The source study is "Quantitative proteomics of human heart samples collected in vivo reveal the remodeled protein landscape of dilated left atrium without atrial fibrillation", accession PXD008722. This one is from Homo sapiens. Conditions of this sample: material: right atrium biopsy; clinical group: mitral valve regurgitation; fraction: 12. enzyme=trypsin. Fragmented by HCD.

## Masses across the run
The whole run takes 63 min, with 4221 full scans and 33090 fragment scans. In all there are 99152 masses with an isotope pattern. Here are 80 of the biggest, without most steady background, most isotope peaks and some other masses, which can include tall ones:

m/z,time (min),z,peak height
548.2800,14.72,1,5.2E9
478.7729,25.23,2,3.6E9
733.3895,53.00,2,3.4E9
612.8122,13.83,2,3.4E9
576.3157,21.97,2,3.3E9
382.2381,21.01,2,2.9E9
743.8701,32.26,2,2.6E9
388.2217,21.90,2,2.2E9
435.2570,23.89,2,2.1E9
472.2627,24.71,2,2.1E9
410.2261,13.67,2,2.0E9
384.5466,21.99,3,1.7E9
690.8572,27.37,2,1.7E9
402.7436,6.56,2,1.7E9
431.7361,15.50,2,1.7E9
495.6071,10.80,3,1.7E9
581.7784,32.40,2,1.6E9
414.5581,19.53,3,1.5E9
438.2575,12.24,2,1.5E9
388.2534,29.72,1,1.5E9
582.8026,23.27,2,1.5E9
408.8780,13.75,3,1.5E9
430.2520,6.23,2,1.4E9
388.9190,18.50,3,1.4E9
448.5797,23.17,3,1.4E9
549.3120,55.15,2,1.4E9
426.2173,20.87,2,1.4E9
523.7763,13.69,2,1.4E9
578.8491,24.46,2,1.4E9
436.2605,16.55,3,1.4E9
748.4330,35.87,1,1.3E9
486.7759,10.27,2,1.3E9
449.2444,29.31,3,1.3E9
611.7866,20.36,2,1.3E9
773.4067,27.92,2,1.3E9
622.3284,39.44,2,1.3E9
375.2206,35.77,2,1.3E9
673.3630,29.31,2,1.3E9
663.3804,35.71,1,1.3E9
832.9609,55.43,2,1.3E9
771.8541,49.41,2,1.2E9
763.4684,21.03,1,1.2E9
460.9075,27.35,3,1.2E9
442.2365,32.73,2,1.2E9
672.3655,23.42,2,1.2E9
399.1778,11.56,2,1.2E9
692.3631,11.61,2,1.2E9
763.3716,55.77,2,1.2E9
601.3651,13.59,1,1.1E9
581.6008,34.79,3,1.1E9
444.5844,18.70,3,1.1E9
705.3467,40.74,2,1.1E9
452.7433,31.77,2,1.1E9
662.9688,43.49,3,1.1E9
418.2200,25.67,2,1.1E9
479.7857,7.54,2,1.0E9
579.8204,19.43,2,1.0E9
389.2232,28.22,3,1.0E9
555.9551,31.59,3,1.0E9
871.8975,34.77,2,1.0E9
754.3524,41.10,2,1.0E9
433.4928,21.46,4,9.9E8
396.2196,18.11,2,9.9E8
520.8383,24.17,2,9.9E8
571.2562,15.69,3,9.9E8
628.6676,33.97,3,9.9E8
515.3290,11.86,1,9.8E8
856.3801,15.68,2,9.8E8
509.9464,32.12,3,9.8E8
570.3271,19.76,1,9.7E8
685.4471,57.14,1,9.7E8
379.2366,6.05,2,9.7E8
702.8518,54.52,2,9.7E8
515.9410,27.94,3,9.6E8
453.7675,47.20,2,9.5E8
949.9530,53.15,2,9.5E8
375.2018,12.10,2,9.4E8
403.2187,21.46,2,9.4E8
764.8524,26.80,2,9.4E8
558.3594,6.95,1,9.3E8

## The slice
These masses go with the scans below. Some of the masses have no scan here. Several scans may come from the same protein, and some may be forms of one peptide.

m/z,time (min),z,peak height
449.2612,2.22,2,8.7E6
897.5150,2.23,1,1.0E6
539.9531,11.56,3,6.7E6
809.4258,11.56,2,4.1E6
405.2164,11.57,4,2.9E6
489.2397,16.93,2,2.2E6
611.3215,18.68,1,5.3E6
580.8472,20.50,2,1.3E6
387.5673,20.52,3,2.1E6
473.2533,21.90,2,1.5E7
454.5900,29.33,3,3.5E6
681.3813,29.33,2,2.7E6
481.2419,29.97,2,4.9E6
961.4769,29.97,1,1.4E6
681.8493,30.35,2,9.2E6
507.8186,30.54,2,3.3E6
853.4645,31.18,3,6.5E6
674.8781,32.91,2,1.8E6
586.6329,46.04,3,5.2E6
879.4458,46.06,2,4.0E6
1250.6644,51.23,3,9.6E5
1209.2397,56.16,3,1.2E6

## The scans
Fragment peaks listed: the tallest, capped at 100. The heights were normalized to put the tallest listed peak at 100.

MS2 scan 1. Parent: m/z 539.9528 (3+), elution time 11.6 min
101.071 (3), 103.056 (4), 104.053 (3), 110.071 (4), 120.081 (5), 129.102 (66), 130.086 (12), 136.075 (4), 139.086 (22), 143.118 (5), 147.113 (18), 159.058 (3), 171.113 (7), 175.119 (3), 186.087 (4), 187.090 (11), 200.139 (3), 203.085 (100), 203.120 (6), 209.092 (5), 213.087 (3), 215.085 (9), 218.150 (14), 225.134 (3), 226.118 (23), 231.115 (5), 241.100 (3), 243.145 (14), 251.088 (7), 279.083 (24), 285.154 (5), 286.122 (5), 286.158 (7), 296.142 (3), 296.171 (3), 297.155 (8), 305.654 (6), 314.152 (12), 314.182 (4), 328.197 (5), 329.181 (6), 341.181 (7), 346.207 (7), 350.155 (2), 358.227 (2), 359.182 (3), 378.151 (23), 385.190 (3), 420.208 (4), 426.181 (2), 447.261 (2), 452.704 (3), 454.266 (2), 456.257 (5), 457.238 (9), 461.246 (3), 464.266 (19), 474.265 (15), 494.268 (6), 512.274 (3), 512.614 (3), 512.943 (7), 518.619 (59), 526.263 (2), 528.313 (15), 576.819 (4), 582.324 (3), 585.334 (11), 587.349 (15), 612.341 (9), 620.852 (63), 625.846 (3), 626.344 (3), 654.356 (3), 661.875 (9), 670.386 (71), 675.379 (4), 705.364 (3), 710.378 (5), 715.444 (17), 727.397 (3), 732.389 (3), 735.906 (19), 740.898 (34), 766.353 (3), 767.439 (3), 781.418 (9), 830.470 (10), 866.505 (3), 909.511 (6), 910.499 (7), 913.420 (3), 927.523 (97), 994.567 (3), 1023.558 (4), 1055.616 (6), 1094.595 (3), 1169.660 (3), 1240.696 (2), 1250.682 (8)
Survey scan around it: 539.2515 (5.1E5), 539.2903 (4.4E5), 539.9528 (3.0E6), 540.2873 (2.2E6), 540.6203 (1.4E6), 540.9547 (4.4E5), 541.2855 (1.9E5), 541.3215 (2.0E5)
Marked peaks:
imm Q	101.071
imm M	104.053
y1-H2O	129.102
y1-NH3	130.086
internal VA-CO	143.118
y1	147.113
internal VA	171.113
internal AN	186.087
y2-H2O	200.139
internal MV-CO	203.120
internal PD	213.087
b2-CH4SO	215.085
y2	218.150
internal MV	231.115
internal NK	243.145
a2	251.088
b2	279.083
internal VAN	285.154
b3-CH4SO	314.152
internal ANK	314.182
y3-H2O	328.197
y3-NH3	329.181
internal KPD	341.181
y3	346.207
a3	350.155
y6++	358.227
b3	378.151
b4-CH4SO	385.190
y12+++	447.261
internal PDKI	454.266
y4-H2O	456.257
y4-NH3	457.238
y8++	464.266
y4	474.265
prec-CH4SO+++	518.619
y9++	528.313
y10-NH3++	576.819
internal PDKIQ	582.324
y10++	585.334
y5	587.349
y11-NH3++	612.341
y11++	620.852
y12-NH3++	661.875
y12++	670.386
internal PDKIQQ	710.378
y6	715.444
y13-NH3++	727.397
y13++	735.906
y7	830.470
y8-H2O	909.511
y8-NH3	910.499
y8	927.523
y9	1055.616
y10	1169.660
y11	1240.696
Peptide call: M(+15.99)MVANKPDKIQQAK
How sure: high

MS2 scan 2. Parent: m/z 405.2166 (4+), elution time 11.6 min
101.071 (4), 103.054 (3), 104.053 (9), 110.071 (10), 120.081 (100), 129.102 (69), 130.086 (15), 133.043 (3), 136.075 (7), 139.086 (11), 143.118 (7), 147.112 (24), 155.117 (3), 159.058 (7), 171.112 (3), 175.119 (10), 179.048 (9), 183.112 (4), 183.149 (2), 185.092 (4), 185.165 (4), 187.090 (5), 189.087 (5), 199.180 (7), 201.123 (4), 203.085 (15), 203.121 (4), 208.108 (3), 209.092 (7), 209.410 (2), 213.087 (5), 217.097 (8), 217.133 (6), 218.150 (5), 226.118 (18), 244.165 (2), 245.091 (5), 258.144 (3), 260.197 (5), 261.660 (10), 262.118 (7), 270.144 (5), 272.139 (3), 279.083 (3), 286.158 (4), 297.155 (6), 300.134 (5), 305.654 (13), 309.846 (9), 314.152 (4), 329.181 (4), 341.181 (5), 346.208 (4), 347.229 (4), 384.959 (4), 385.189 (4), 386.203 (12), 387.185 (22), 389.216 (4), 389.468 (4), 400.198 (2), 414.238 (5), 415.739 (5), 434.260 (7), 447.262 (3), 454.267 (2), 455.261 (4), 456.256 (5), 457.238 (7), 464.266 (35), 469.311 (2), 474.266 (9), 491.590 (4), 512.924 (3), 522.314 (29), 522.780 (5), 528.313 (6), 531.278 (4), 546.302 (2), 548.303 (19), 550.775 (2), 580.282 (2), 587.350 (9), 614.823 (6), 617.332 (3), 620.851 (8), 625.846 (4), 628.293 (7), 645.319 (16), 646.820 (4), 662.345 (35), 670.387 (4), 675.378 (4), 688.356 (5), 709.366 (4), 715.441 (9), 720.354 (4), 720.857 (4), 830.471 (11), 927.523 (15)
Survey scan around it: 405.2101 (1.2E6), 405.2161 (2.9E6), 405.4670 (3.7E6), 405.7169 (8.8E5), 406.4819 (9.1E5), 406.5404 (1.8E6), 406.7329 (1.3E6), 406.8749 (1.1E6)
The same neutral mass as scan 1, at another charge and at about the same time. Recurring here: that scan's y6, y7, y8, y8++, y9++, y11++, y12++ and y12+++.
Marked peaks:
imm Q	101.071
imm M	104.053
y1-H2O	129.102
y1-NH3	130.086
y1	147.112
y2-NH3	201.123
y2	218.150
b2	279.083
y8+++	309.846
b3-CH4SO	314.152
y3-NH3	329.181
internal KPD	341.181
y3	346.208
b4-CH4SO	385.189
prec-CH4SO++++	389.216
prec-CH4SO++++ isotope	389.468
y11+++	414.238
y7++	415.739
y12+++	447.262
internal PDKI	454.267
y8-H2O++	455.261
y4-H2O	456.256
y4-NH3	457.238
y8++	464.266
y4	474.266
y9++	528.313
y5	587.350
y11++	620.851
y12++	670.387
y6	715.441
y7	830.471
y8	927.523
Peptide call: M(+15.99)MVANKPDKIQQAK
How sure: low
Other contenders: MM(+15.99)VANKPDKIQQAK - low
The peaks do not settle the modification site.

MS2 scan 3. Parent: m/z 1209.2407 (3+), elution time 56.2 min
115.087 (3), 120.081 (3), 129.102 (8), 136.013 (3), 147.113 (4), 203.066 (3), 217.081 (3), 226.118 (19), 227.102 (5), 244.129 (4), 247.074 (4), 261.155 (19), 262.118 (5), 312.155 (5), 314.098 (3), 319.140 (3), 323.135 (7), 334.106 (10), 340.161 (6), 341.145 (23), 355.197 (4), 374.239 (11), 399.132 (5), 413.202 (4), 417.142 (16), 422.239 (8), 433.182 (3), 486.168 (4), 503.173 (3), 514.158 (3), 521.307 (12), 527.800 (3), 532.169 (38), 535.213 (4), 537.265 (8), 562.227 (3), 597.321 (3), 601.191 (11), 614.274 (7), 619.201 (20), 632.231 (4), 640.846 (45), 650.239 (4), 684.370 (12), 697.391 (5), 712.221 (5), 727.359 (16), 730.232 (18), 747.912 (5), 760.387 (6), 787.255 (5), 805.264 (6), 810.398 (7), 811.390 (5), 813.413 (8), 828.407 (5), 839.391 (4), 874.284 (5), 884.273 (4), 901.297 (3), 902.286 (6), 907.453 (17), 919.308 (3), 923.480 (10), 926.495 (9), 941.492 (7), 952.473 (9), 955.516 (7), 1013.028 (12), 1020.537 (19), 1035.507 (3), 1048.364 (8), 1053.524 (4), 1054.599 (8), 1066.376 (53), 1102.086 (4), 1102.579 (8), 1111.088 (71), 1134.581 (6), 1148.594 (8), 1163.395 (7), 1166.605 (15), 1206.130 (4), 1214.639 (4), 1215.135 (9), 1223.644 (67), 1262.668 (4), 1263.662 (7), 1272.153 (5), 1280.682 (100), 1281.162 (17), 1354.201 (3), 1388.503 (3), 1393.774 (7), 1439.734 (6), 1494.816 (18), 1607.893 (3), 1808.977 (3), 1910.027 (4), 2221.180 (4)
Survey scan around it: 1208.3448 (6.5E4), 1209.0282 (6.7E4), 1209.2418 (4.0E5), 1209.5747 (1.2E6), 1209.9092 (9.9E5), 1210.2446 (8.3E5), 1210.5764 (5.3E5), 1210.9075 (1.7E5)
Marked peaks:
imm F	120.081
y1-H2O	129.102
y1	147.113
internal DS	203.066
internal SE	217.081
internal PQ	226.118
internal PE	227.102
y2-NH3	244.129
internal MD	247.074
y2	261.155
internal NF	262.118
internal PVD	312.155
internal GNF	319.140
internal SMD	334.106
internal NPQ	340.161
internal PEK	355.197
y3	374.239
b4-H2O	399.132
internal PVDT	413.202
b4	417.142
internal PQPV	422.239
internal GNFN	433.182
b5-H2O	514.158
y4	521.307
y8++	527.800
b5	532.169
internal PQPVD	537.265
internal PEKLE	597.321
b6-H2O	601.191
internal PVDTSN	614.274
b6	619.201
y10++	640.846
y5	684.370
y11++	697.391
b7-H2O	730.232
y12++	747.912
internal PEKLEY	760.387
b8-H2O	787.255
b8	805.264
y6	813.413
b9-H2O	901.297
b9-NH3	902.286
b9	919.308
y7	926.495
y16++	955.516
y17++	1013.028
b10-H2O	1048.364
y8	1054.599
b10	1066.376
y19-H2O++	1102.086
y19-NH3++	1102.579
y19++	1111.088
b11-NH3	1163.395
y9-NH3	1166.605
y21-H2O++	1214.639
y21-NH3++	1215.135
y21++	1223.644
y10-H2O	1262.668
y10-NH3	1263.662
y22-NH3++	1272.153
y10	1280.682
y23++	1354.201
b13-NH3	1388.503
y11	1393.774
y25++	1439.734
y12	1494.816
y13	1607.893
y15	1808.977
y16	1910.027
y19	2221.180
Peptide call: (-17.03)-QSSMDSEGNFNPQPVDTSNITIPEKLEYFINK
How sure: very high

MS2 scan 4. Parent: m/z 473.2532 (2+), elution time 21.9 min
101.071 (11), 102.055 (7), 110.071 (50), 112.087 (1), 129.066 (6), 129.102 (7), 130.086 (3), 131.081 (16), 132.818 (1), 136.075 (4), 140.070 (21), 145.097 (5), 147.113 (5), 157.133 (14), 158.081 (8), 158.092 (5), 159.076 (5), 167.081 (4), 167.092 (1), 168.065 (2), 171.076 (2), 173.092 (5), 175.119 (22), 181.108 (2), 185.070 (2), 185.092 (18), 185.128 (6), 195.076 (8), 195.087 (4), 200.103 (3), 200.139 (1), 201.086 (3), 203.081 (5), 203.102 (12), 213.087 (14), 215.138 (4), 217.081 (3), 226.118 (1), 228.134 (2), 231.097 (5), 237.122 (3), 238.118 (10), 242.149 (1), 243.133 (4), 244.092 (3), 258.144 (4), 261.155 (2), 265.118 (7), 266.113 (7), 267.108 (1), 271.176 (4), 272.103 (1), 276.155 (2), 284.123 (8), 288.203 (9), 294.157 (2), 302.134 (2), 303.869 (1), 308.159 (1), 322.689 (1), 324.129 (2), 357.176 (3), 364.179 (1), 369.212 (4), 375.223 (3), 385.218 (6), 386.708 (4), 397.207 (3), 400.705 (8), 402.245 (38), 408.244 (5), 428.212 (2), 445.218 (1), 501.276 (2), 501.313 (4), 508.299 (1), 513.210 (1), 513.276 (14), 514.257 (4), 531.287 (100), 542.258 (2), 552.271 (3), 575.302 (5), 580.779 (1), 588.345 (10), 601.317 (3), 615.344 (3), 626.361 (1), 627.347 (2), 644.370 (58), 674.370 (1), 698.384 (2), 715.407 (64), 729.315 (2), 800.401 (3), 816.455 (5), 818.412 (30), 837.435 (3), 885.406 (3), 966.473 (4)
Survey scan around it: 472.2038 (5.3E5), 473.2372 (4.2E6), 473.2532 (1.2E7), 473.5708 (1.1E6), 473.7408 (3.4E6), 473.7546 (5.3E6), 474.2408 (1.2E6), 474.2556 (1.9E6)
Marked peaks:
a1	102.055
imm R-NH3	112.087
internal TA-CO	145.097
internal AL-CO	157.133
y1-NH3	158.092
internal TA	173.092
y1	175.119
internal AL	185.128
internal NI-CO	200.139
a2	203.102
b2-H2O	213.087
internal LE-CO	215.138
internal NI	228.134
b2	231.097
internal LE	243.133
internal EN	244.092
y2-NH3	271.176
b3-H2O	284.123
y2	288.203
b3	302.134
y5++	322.689
internal LEN	357.176
y3-NH3	385.218
b4-H2O	397.207
y3	402.245
internal ALEN	428.212
y4-H2O	513.276
y4-NH3	514.257
y4	531.287
y5-H2O	626.361
y5-NH3	627.347
y5	644.370
y6-NH3	698.384
y6	715.407
y7	816.455
Peptide call: ETALENIR
How sure: very high
Probable second peptide in the scan: SAVGHEYVAEVEK (3+), giving y1 147.113, b2 159.076, b3 258.144, y2 276.155, y3 375.223, y5 575.302, y6 674.370, y7 837.435, y8 966.473

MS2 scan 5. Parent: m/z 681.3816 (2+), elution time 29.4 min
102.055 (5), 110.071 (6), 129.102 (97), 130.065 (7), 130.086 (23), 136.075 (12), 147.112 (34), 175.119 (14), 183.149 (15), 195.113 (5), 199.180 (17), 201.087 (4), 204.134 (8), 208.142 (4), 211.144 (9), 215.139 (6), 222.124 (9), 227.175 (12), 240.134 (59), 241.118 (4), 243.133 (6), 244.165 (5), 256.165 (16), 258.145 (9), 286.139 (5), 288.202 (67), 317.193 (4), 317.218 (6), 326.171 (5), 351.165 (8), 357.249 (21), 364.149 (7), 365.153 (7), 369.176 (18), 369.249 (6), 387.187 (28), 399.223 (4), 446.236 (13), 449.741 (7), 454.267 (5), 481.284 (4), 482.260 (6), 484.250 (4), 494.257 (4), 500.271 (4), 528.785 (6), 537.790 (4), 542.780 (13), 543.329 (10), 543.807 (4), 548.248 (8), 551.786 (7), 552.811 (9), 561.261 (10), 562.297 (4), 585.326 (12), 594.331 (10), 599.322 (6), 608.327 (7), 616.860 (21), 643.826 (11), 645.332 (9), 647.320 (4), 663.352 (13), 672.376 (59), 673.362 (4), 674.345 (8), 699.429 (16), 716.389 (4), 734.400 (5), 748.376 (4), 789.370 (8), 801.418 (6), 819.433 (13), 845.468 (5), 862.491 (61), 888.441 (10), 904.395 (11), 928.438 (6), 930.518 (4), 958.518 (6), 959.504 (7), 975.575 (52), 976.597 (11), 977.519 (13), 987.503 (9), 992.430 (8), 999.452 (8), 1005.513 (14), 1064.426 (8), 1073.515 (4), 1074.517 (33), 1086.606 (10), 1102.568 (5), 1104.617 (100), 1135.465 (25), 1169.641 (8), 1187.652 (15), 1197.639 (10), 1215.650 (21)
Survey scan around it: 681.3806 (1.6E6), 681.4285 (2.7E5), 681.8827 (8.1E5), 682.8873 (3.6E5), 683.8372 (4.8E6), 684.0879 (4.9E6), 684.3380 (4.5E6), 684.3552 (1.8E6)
Marked peaks:
a1	102.055
y1-H2O	129.102
y1-NH3	130.086
imm Y	136.075
y1	147.112
internal PI-CO	183.149
internal PI	211.144
internal EI-CO	215.139
b2-H2O	240.134
b2-NH3	241.118
internal EI	243.133
b2	258.145
y3	357.249
b3-H2O	369.176
b3	387.187
b4-H2O	482.260
b7-H2O++	494.257
b4	500.271
b8-H2O++	542.780
y4	543.329
y8-H2O++	543.807
b8++	551.786
y8++	552.811
internal EIYR	562.297
b9-H2O++	599.322
b9++	608.327
y9++	616.860
prec-H2O++	672.376
y5	699.429
b6-H2O	801.418
b6	819.433
y6-NH3	845.468
y6	862.491
y7	975.575
a7	977.519
b7-H2O	987.503
b7	1005.513
y8-H2O	1086.606
b8	1102.568
y8	1104.617
a9	1187.652
b9-H2O	1197.639
b9	1215.650
Peptide call: EKEIYRWPIK
How sure: very high

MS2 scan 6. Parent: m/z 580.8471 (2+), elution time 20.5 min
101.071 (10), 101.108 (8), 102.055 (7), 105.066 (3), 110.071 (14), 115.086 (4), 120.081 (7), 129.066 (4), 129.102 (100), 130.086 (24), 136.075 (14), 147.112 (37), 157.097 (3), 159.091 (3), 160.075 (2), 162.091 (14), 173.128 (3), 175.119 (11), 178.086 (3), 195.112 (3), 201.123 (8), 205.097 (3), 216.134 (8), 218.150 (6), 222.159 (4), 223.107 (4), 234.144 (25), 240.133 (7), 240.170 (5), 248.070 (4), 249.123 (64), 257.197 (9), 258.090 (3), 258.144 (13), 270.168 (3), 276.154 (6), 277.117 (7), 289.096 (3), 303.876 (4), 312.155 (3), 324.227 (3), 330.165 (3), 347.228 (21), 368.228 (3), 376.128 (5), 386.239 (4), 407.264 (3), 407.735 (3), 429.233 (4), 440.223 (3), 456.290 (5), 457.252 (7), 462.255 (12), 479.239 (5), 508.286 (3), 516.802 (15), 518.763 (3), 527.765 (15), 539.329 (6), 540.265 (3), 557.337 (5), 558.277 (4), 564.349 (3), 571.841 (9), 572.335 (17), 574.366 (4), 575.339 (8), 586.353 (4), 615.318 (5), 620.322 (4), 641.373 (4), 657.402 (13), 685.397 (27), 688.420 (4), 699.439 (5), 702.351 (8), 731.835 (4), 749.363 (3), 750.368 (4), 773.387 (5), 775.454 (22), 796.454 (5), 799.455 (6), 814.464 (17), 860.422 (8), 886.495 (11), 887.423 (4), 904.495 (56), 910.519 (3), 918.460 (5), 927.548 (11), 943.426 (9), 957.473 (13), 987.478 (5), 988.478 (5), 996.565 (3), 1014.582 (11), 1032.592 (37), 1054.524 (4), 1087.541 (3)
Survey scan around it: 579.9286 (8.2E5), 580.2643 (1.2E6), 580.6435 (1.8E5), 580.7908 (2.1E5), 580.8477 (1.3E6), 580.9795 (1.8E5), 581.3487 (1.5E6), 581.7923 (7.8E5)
Marked peaks:
a1	101.108
imm E	102.055
y1-H2O	129.102
y1-NH3	130.086
y1	147.112
internal SI-CO	173.128
internal SI	201.123
y2-H2O	216.134
y2	234.144
internal KE-H2O	240.133
b2-NH3	240.170
b2	257.197
internal KE	258.144
internal ESI-H2O	312.155
internal ESI	330.165
y3	347.228
b3-H2O	368.228
b3	386.239
b7++	407.735
internal SILD	429.233
y4	462.255
y9-NH3++	508.286
y9++	516.802
prec-H2O++	571.841
prec-NH3++	572.335
y5	575.339
b5	586.353
y6	688.420
b6	699.439
y7	775.454
b7-H2O	796.454
b7	814.464
y8	904.495
b8-NH3	910.519
b8	927.548
b9-H2O	996.565
b9	1014.582
y9	1032.592
Peptide call: KKESILDLSK
How sure: very high

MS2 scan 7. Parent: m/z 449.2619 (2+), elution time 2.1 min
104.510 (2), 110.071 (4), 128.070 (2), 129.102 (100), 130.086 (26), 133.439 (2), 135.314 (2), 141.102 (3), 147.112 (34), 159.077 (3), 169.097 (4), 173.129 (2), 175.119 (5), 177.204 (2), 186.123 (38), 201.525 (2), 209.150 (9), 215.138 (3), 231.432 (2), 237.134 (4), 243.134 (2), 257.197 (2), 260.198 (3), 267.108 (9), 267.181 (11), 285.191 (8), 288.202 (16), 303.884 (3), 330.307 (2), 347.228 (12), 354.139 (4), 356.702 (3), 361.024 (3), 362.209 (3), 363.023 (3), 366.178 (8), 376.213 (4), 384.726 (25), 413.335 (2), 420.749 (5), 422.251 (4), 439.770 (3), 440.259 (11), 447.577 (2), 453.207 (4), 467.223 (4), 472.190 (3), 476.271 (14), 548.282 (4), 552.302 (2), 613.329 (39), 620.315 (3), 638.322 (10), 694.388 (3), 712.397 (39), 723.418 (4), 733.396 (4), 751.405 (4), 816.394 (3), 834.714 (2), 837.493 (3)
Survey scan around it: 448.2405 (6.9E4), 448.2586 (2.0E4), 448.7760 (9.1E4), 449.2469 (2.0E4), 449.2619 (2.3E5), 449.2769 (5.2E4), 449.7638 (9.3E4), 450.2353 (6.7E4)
Marked peaks:
imm H	110.071
y1-H2O	129.102
y1-NH3	130.086
y1	147.112
b2-NH3	169.097
b2	186.123
internal VH	237.134
a3	257.197
y2	260.198
internal HE	267.108
b3-H2O	267.181
b3	285.191
y3	347.228
internal HES	354.139
y6++	356.702
internal VHE	366.178
y7++	420.749
b4	422.251
prec-H2O++	440.259
internal VHES	453.207
internal HESI	467.223
y4	476.271
y5	613.329
b6-H2O	620.315
b6	638.322
y6-H2O	694.388
y6	712.397
a7	723.418
b7-H2O	733.396
b7	751.405
Peptide call: GKVHESIK
How sure: very high

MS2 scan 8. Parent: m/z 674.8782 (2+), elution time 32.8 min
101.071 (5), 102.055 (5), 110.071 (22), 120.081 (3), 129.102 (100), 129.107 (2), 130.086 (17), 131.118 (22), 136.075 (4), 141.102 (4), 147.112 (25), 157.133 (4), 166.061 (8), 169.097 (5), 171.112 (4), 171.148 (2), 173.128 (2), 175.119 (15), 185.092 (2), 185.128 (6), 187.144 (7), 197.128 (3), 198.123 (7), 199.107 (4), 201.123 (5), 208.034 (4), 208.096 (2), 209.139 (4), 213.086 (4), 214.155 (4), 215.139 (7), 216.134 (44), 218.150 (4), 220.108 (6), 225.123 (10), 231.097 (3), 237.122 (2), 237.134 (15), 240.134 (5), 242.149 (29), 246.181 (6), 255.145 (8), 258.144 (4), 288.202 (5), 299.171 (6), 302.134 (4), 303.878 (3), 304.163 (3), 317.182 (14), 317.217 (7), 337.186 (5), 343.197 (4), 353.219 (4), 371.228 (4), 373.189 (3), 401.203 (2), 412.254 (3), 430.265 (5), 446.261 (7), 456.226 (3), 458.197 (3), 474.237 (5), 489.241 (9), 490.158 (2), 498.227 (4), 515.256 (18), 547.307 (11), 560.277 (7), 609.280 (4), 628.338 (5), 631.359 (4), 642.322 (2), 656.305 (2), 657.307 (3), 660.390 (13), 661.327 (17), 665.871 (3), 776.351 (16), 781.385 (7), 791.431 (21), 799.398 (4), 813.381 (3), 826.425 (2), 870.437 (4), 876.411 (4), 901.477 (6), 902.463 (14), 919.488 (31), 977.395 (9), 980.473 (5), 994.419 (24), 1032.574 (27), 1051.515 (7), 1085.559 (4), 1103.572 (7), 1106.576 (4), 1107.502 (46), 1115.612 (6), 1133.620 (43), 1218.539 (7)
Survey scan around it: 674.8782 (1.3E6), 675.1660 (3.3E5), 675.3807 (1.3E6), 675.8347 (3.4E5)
Marked peaks:
imm Q	101.071
imm E	102.055
y1-H2O	129.102
y1-NH3	130.086
y1	147.112
b2-H2O	198.123
b2-NH3	199.107
b2	216.134
y2	246.181
b3-H2O	299.171
internal TEA	302.134
b3	317.182
y3	317.217
internal TIQ	343.197
internal IQM	373.189
internal TEAV	401.203
b4-H2O	412.254
b4	430.265
y4	446.261
internal TIQM	474.237
y5	547.307
y11++	631.359
y6	660.390
prec-H2O++	665.871
y7	791.431
y8-H2O	901.477
y8-NH3	902.463
y8	919.488
y9	1032.574
b10-H2O	1085.559
b10	1103.572
y10-H2O	1115.612
y10	1133.620
Peptide call: SKTIQMLTEAVK
How sure: very high

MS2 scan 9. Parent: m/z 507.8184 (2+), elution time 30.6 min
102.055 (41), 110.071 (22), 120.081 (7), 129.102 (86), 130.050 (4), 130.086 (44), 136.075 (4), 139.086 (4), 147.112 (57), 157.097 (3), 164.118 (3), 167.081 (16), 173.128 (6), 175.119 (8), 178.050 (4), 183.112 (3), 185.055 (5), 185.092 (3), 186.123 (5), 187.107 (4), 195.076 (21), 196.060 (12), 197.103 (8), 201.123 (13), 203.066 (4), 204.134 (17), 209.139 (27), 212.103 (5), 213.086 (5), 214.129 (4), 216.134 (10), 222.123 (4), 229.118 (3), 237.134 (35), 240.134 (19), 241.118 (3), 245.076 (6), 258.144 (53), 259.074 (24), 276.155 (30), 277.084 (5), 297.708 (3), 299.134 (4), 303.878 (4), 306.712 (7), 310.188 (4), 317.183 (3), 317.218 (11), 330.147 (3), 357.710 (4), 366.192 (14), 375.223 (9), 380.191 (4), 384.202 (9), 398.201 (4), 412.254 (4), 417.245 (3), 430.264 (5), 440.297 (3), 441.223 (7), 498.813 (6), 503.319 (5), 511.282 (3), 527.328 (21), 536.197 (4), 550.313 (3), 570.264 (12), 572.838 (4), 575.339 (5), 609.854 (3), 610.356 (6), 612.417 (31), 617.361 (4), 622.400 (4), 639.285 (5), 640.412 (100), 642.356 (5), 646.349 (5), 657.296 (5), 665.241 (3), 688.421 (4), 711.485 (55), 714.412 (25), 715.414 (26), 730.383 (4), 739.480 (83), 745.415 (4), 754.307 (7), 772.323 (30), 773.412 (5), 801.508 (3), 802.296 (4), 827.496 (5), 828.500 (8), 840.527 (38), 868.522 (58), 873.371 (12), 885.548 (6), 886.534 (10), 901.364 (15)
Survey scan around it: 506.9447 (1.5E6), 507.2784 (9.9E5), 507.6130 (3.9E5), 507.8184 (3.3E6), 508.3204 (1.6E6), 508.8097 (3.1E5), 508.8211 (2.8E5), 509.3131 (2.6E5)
Marked peaks:
imm E	102.055
y1-H2O	129.102
y1-NH3	130.086
y1	147.112
b2-NH3	197.103
b2	214.129
y2-H2O	258.144
y2	276.155
b3-NH3	310.188
y3	375.223
b4	440.297
prec-H2O++	498.813
b5	527.328
y5	575.339
a6	612.417
b6-H2O	622.400
b6	640.412
y6	688.421
a7	711.485
b7	739.480
y7	801.508
a8	840.527
b8	868.522
Peptide call: GRLLSLVEK
How sure: very high
Probable second peptide in the scan: EM(+15.99)VTSKLPNSVLGK (3+), giving y2 204.134, b2 277.084, y3 317.218, y5 503.319, y6 617.361, y7 714.412, y8 827.496

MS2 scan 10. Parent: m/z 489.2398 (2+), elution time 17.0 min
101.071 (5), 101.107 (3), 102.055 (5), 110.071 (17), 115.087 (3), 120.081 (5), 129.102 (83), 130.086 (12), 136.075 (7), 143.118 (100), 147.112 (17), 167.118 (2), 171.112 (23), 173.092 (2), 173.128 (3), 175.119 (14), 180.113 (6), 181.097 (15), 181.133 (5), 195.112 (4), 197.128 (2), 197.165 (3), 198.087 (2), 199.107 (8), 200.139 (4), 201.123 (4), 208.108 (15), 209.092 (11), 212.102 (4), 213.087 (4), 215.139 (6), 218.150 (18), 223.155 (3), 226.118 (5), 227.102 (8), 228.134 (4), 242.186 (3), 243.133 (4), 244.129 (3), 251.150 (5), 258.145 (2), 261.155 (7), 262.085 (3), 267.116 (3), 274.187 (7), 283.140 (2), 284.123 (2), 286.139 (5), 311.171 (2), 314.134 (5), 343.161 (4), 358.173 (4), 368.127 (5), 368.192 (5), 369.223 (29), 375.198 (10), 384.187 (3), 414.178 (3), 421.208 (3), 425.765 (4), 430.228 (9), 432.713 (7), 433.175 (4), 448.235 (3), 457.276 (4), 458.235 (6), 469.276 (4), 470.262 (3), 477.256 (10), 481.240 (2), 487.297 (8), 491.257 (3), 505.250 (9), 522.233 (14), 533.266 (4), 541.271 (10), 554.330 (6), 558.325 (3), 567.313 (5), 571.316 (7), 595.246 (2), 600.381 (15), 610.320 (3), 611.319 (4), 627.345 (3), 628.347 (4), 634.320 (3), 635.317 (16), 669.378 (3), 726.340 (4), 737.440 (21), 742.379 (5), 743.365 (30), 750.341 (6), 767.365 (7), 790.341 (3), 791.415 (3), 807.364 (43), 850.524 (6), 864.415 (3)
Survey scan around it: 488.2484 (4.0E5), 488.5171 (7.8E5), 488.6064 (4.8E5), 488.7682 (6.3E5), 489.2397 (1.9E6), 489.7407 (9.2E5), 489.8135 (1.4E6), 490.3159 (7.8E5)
Marked peaks:
imm K	101.107
y1-H2O	129.102
y1-NH3	130.086
a2	143.118
y1	147.112
b2	171.112
a3	200.139
b3	228.134
y2-NH3	244.129
y2	261.155
internal LGD	286.139
b4	343.161
y3-NH3	358.173
y3	375.198
internal GDIM(+15.99)	433.175
y4-CH4SO	458.235
y4	522.233
y5-CH4SO	571.316
y5	635.317
y7-CH4SO	743.365
y6	750.341
b8-CH4SO	767.365
y7-NH3	790.341
y7	807.364
Peptide call: GLGDIM(+15.99)NNK
How sure: very high

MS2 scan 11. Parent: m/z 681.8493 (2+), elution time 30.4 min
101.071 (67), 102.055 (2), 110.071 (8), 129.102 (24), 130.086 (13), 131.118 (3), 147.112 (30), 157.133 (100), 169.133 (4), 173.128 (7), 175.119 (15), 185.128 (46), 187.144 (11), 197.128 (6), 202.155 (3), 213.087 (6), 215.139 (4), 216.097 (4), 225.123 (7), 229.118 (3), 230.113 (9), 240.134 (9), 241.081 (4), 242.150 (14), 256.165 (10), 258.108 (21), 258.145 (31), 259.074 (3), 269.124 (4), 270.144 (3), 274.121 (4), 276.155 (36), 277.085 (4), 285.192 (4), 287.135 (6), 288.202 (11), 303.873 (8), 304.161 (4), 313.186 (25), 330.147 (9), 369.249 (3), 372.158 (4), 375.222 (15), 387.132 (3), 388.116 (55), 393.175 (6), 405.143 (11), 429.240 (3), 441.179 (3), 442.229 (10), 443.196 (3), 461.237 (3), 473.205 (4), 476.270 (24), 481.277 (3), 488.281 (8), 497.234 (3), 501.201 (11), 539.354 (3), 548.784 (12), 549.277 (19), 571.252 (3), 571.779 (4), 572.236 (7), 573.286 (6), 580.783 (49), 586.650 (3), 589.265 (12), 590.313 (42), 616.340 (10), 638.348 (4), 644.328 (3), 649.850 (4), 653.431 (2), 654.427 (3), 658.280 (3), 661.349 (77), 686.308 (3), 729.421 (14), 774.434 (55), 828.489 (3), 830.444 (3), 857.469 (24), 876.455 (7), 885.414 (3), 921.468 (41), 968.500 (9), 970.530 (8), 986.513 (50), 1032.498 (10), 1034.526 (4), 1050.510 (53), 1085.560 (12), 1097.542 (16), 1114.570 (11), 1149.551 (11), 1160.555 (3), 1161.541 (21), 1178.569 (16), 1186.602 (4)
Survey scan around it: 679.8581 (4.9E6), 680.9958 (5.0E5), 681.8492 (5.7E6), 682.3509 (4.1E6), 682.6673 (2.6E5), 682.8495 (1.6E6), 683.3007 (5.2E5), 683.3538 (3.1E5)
Marked peaks:
imm Q	101.071
imm E	102.055
y1-H2O	129.102
y1-NH3	130.086
y1	147.112
a2	157.133
b2	185.128
internal NT	216.097
internal VE	229.118
internal QE-CO	230.113
internal LQ	242.150
internal QE	258.108
y2-H2O	258.145
internal EM(+15.99)-H2O	259.074
internal ANT-H2O	269.124
y2	276.155
internal EM(+15.99)	277.085
a3	285.192
internal ANT	287.135
b3	313.186
y3	375.222
internal QEM(+15.99)-H2O	387.132
internal QEM(+15.99)	405.143
y8-CH4SO++	429.240
b4	442.229
y8++	461.237
y4	476.270
b5-H2O	571.252
b5-NH3	572.236
y5-NH3	573.286
y10-H2O++	580.783
b5	589.265
y5	590.313
b6-CH4SO	638.348
y6-NH3	644.328
prec-CH4SO++	649.850
y6	661.349
y7	774.434
y8-CH4SO	857.469
y8	921.468
y9-CH4SO	986.513
y9-H2O	1032.498
y9	1050.510
y10-CH4SO	1114.570
y10-H2O	1160.555
y10-NH3	1161.541
y10	1178.569
Peptide call: ALQEM(+15.99)LANTVEK
How sure: very high

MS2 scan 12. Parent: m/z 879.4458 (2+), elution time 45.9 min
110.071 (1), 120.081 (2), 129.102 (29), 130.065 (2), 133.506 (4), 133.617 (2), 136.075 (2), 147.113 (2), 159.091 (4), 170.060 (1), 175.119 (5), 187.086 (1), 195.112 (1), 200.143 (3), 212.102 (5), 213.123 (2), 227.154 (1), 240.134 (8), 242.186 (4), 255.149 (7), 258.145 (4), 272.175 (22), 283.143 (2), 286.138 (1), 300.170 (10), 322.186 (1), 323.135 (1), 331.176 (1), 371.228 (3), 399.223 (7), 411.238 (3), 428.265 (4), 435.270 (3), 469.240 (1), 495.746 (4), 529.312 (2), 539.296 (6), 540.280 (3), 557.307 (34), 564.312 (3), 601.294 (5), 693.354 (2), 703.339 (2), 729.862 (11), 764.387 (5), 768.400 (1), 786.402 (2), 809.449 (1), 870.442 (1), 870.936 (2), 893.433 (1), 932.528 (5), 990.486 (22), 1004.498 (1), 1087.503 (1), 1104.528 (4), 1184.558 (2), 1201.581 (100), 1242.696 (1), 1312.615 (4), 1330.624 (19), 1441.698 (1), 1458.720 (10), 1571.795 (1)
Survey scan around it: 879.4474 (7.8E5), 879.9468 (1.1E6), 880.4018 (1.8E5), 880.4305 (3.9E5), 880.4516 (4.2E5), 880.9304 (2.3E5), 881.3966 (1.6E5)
Marked peaks:
imm F	120.081
imm W	159.091
y1	175.119
internal PN	212.102
internal KE-H2O	240.134
internal LK	242.186
internal KE	258.145
a2	272.175
b2	300.170
y2	322.186
internal LKE	371.228
b3-NH3	411.238
b3	428.265
y3	435.270
internal KEPN	469.240
y8++	495.746
a4	529.312
b4-H2O	539.296
b4-NH3	540.280
b4	557.307
y4	564.312
y10++	601.294
y5	693.354
y12++	729.862
y6	764.387
b6	768.400
y13++	786.402
prec-H2O++	870.442
prec-NH3++	870.936
y7	893.433
y8	990.486
y9-NH3	1087.503
y9	1104.528
y10-NH3	1184.558
y10	1201.581
y11-H2O	1312.615
y11	1330.624
y12-NH3	1441.698
y12	1458.720
y13	1571.795
Peptide call: WLKEPNPEAEELFR
How sure: very high

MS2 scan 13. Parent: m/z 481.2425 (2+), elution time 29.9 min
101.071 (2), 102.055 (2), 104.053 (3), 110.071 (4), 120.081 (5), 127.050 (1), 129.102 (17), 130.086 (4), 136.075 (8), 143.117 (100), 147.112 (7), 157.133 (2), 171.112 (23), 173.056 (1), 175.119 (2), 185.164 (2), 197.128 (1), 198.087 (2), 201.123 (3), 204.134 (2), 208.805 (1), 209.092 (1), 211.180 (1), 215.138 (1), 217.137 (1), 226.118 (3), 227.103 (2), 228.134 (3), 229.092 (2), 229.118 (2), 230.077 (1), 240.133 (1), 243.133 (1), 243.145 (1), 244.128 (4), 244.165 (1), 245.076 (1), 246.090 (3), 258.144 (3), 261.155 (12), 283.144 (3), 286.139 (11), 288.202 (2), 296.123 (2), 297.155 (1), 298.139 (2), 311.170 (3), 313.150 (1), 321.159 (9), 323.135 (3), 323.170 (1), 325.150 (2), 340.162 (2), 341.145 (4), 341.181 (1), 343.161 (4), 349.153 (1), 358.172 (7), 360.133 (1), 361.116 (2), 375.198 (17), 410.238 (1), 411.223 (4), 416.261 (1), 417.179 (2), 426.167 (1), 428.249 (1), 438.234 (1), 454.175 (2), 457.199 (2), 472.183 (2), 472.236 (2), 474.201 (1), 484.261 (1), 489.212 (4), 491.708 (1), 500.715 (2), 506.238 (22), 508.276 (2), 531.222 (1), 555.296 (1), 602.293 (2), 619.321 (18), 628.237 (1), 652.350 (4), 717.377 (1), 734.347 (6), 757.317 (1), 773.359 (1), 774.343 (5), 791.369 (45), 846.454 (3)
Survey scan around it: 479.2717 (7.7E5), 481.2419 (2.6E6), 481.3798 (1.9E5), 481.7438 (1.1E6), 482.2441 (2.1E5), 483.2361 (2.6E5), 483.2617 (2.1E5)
Compared with scan 10, the neutral mass is about 15.99 Da lighter. The peaks in common include scan 10's b2, b3, b4, y1, y2 and y3. Moved by the same mass: scan 10's y4 to 506.238, y5 to 619.321, y6 to 734.347, y7 to 791.369.
Marked peaks:
imm M	104.053
y1-H2O	129.102
y1-NH3	130.086
a2	143.117
y1	147.112
b2	171.112
internal GD	173.056
internal DI-CO	201.123
b3	228.134
internal NN	229.092
internal DI	229.118
y2-H2O	243.145
y2-NH3	244.128
internal MN	246.090
y2	261.155
internal LGD	286.139
b4-H2O	325.150
b4	343.161
y3-NH3	358.172
internal MNN	360.133
y3	375.198
internal GDIM	417.179
b5-H2O	438.234
prec-H2O++	472.236
internal DIMN	474.201
y4-NH3	489.212
y4	506.238
y5-NH3	602.293
y5	619.321
y6	734.347
y7-H2O	773.359
y7-NH3	774.343
y7	791.369
Peptide call: GLGDIMNNK
How sure: very high

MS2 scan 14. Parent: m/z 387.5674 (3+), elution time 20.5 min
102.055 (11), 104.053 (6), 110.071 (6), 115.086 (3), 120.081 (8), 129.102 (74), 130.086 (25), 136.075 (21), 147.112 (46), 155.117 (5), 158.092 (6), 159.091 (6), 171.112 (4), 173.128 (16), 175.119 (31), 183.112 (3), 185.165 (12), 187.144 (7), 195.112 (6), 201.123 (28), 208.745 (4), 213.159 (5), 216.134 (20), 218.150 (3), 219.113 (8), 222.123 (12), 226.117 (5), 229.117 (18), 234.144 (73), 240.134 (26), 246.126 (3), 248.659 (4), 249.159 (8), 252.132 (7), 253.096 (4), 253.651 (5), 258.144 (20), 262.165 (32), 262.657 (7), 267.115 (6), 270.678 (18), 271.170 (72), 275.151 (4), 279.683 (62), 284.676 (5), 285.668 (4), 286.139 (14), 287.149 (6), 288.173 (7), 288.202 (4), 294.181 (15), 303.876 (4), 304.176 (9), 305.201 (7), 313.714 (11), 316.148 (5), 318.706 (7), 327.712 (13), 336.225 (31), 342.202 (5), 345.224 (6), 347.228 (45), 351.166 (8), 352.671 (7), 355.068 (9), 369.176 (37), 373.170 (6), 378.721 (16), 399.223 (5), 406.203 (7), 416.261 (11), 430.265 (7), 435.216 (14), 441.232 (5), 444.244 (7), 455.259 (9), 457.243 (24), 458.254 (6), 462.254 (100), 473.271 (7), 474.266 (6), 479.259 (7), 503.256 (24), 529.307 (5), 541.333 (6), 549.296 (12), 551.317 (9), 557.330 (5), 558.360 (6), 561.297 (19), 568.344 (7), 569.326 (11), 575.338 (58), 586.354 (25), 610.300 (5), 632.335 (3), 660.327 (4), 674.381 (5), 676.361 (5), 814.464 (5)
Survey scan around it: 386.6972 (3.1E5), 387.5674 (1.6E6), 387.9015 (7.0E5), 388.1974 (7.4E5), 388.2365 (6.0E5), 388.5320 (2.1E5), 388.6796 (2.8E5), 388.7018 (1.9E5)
The same neutral mass as scan 6, at another charge and at about the same time. The peaks in common include that scan's b5, b7, y1, y2, y3, y4 and y5.
Marked peaks:
imm E	102.055
b2++	129.102
y1-NH3	130.086
y1	147.112
y2-H2O	216.134
y2	234.144
b5-H2O++	284.676
y5++	288.173
internal DLS	316.148
internal ILD	342.202
y3	347.228
b7-NH3++	399.223
y4-H2O	444.244
b4-H2O	455.259
y4	462.254
b4	473.271
y5-H2O	557.330
a5	558.360
b5-H2O	568.344
b5-NH3	569.326
y5	575.338
b5	586.354
b7	814.464
Peptide call: KKESILDLSK
How sure: very high
Probable second peptide in the scan: FRMPQPSSGR (3+), giving y1 175.119, b2 304.176, y4 406.203, b3 435.216, y5 503.256, b5 660.327

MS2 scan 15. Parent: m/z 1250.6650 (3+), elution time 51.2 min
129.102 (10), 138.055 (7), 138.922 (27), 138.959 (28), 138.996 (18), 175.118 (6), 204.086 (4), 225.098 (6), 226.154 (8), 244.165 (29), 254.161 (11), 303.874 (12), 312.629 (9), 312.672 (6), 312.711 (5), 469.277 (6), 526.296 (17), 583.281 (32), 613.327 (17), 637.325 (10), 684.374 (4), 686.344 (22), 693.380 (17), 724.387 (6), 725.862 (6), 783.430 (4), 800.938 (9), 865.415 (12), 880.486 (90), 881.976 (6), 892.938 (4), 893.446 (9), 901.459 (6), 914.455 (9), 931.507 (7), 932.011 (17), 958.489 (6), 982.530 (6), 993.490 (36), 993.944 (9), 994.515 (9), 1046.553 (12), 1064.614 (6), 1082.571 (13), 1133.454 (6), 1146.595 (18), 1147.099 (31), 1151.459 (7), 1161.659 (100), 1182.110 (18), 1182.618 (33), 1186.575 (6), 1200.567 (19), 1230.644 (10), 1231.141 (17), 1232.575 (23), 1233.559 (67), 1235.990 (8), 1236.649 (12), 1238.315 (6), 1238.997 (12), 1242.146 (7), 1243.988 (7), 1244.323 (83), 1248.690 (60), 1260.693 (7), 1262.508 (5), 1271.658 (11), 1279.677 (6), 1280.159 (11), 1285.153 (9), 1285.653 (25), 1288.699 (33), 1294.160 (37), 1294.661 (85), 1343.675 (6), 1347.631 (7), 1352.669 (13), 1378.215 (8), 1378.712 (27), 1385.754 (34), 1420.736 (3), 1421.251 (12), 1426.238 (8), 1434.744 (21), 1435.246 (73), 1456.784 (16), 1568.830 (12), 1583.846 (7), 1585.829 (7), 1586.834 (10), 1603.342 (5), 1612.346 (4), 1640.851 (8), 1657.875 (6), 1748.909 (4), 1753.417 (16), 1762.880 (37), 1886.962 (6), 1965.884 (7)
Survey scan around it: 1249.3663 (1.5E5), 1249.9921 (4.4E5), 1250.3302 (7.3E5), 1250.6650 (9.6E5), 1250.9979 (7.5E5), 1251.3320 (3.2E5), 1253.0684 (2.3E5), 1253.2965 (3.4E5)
Marked peaks:
y1-H2O	129.102
internal HS	225.098
y2-H2O	226.154
y2	244.165
b2	254.161
y4	469.277
y5	526.296
b5	583.281
y6	613.327
b13-H2O++	684.374
b13++	693.380
y8	783.430
b8	865.415
y9	880.486
b16++	881.976
b17++	931.507
b17++ isotope	932.011
b19++	1046.553
y11	1064.614
b21++	1146.595
b21++ isotope	1147.099
y12	1161.659
b22++	1182.110
b22++ isotope	1182.618
y24++	1230.644
y24++ isotope	1231.141
prec-H2O+++	1243.988
prec-NH3+++	1244.323
y13	1248.690
b12-NH3	1271.658
y25++	1280.159
b24-H2O++	1285.153
b24-NH3++	1285.653
b12	1288.699
b24++	1294.160
b24++ isotope	1294.661
b26++	1378.215
b26++ isotope	1378.712
b13	1385.754
b27-NH3++	1426.238
b27++	1434.744
b27++ isotope	1435.246
y15	1456.784
y16	1585.829
y16 isotope	1586.834
b31-NH3++	1603.342
y19	1886.962
Peptide call: RPEAEPGQKPVVPTLYVTEAEAHSPALPGLSGPQPK selected as M+2
How sure: very high

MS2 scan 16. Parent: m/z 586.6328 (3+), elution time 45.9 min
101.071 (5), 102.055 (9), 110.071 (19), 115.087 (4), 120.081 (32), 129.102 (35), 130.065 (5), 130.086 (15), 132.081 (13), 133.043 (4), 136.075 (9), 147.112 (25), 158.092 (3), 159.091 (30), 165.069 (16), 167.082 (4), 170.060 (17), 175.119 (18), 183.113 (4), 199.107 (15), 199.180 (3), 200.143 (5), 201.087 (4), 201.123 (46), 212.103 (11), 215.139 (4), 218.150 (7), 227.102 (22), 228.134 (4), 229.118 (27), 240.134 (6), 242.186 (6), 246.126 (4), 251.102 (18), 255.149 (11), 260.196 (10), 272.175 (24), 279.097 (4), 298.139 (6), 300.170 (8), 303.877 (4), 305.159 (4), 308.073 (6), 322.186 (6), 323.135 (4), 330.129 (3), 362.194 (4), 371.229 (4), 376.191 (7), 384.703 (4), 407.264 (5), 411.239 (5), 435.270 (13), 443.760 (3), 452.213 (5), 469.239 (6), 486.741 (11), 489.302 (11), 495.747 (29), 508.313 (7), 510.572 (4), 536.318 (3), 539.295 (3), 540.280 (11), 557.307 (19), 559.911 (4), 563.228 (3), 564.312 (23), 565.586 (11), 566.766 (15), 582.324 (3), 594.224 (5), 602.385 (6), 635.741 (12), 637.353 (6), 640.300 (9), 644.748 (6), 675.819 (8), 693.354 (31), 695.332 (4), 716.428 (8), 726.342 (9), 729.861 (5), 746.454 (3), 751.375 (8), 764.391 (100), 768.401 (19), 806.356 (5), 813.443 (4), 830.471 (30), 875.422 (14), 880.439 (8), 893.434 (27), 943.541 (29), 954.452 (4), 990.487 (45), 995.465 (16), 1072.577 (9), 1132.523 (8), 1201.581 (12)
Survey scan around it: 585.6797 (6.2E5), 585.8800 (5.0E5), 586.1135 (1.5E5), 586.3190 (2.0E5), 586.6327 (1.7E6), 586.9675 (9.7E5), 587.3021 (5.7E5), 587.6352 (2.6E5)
The same neutral mass as scan 12, in a different charge state and at about the same time. Recurring here: that scan's y4, y5, y6, y7, y8, y8++, y10 and y12++.
Marked peaks:
imm E	102.055
imm F	120.081
y1-NH3	158.092
imm W	159.091
y1	175.119
internal EP-CO	199.107
internal EA	201.087
internal PN	212.103
internal EP	227.102
internal LK	242.186
a2	272.175
internal PEA	298.139
b2	300.170
y2-NH3	305.159
y2	322.186
internal EAE	330.129
internal LKE	371.229
b6-NH3++	376.191
b6++	384.703
b3-NH3	411.239
y3	435.270
internal KEPN	469.239
y8-H2O++	486.741
y8++	495.747
b4-H2O	539.295
b4-NH3	540.280
b4	557.307
y4	564.312
y5	693.354
y12++	729.861
b6-NH3	751.375
y6	764.391
b6	768.401
y7-H2O	875.422
y7	893.434
y8	990.487
y10	1201.581
Peptide call: WLKEPNPEAEELFR
How sure: very high

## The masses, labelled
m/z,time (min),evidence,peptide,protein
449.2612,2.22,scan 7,GKVHESIK,RYR2
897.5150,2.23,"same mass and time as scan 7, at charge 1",GKVHESIK,RYR2
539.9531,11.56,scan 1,M(+15.99)MVANKPDKIQQAK,SNX2
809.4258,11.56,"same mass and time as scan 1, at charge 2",M(+15.99)MVANKPDKIQQAK,SNX2
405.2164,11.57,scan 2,M(+15.99)MVANKPDKIQQAK (site uncertain),SNX2
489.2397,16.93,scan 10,GLGDIM(+15.99)NNK,RYR2 (or a close relative)
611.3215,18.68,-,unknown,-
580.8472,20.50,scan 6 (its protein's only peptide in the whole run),KKESILDLSK,LSM7 (rests on one peptide)
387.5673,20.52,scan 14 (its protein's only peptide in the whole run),KKESILDLSK,LSM7 (rests on one peptide)
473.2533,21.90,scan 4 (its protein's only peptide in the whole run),ETALENIR,SESN1 (rests on one peptide)
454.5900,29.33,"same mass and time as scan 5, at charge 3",EKEIYRWPIK,RYR2
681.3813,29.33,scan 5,EKEIYRWPIK,RYR2
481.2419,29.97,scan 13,GLGDIMNNK,RYR2 (or a close relative)
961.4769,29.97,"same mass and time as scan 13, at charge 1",GLGDIMNNK,RYR2 (or a close relative)
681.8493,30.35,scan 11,ALQEM(+15.99)LANTVEK,RYR2
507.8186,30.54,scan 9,GRLLSLVEK,RYR2
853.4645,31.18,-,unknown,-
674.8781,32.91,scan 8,SKTIQMLTEAVK,RYR2
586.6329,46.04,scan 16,WLKEPNPEAEELFR,RYR2
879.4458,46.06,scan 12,WLKEPNPEAEELFR,RYR2
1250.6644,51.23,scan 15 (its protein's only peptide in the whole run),RPEAEPGQKPVVPTLYVTEAEAHSPALPGLSGPQPK selected as M+2,OBSCN (rests on one peptide)
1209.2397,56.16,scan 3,(-17.03)-QSSMDSEGNFNPQPVDTSNITIPEKLEYFINK,RYR2

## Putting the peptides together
- Scans 3, 5, 7, 8, 9, 10, 11, 12, 13 and 16: 8 peptides of Ryanodine receptor 2 (RYR2, Q92736). These scans cover residues 77-88, 1474-1481, 1789-1800, 2027-2035, 2145-2153, 2692-2723, 2767-2776 and 3384-3397 of its 4967 residues. 1 of the peptides could also come from a close relative.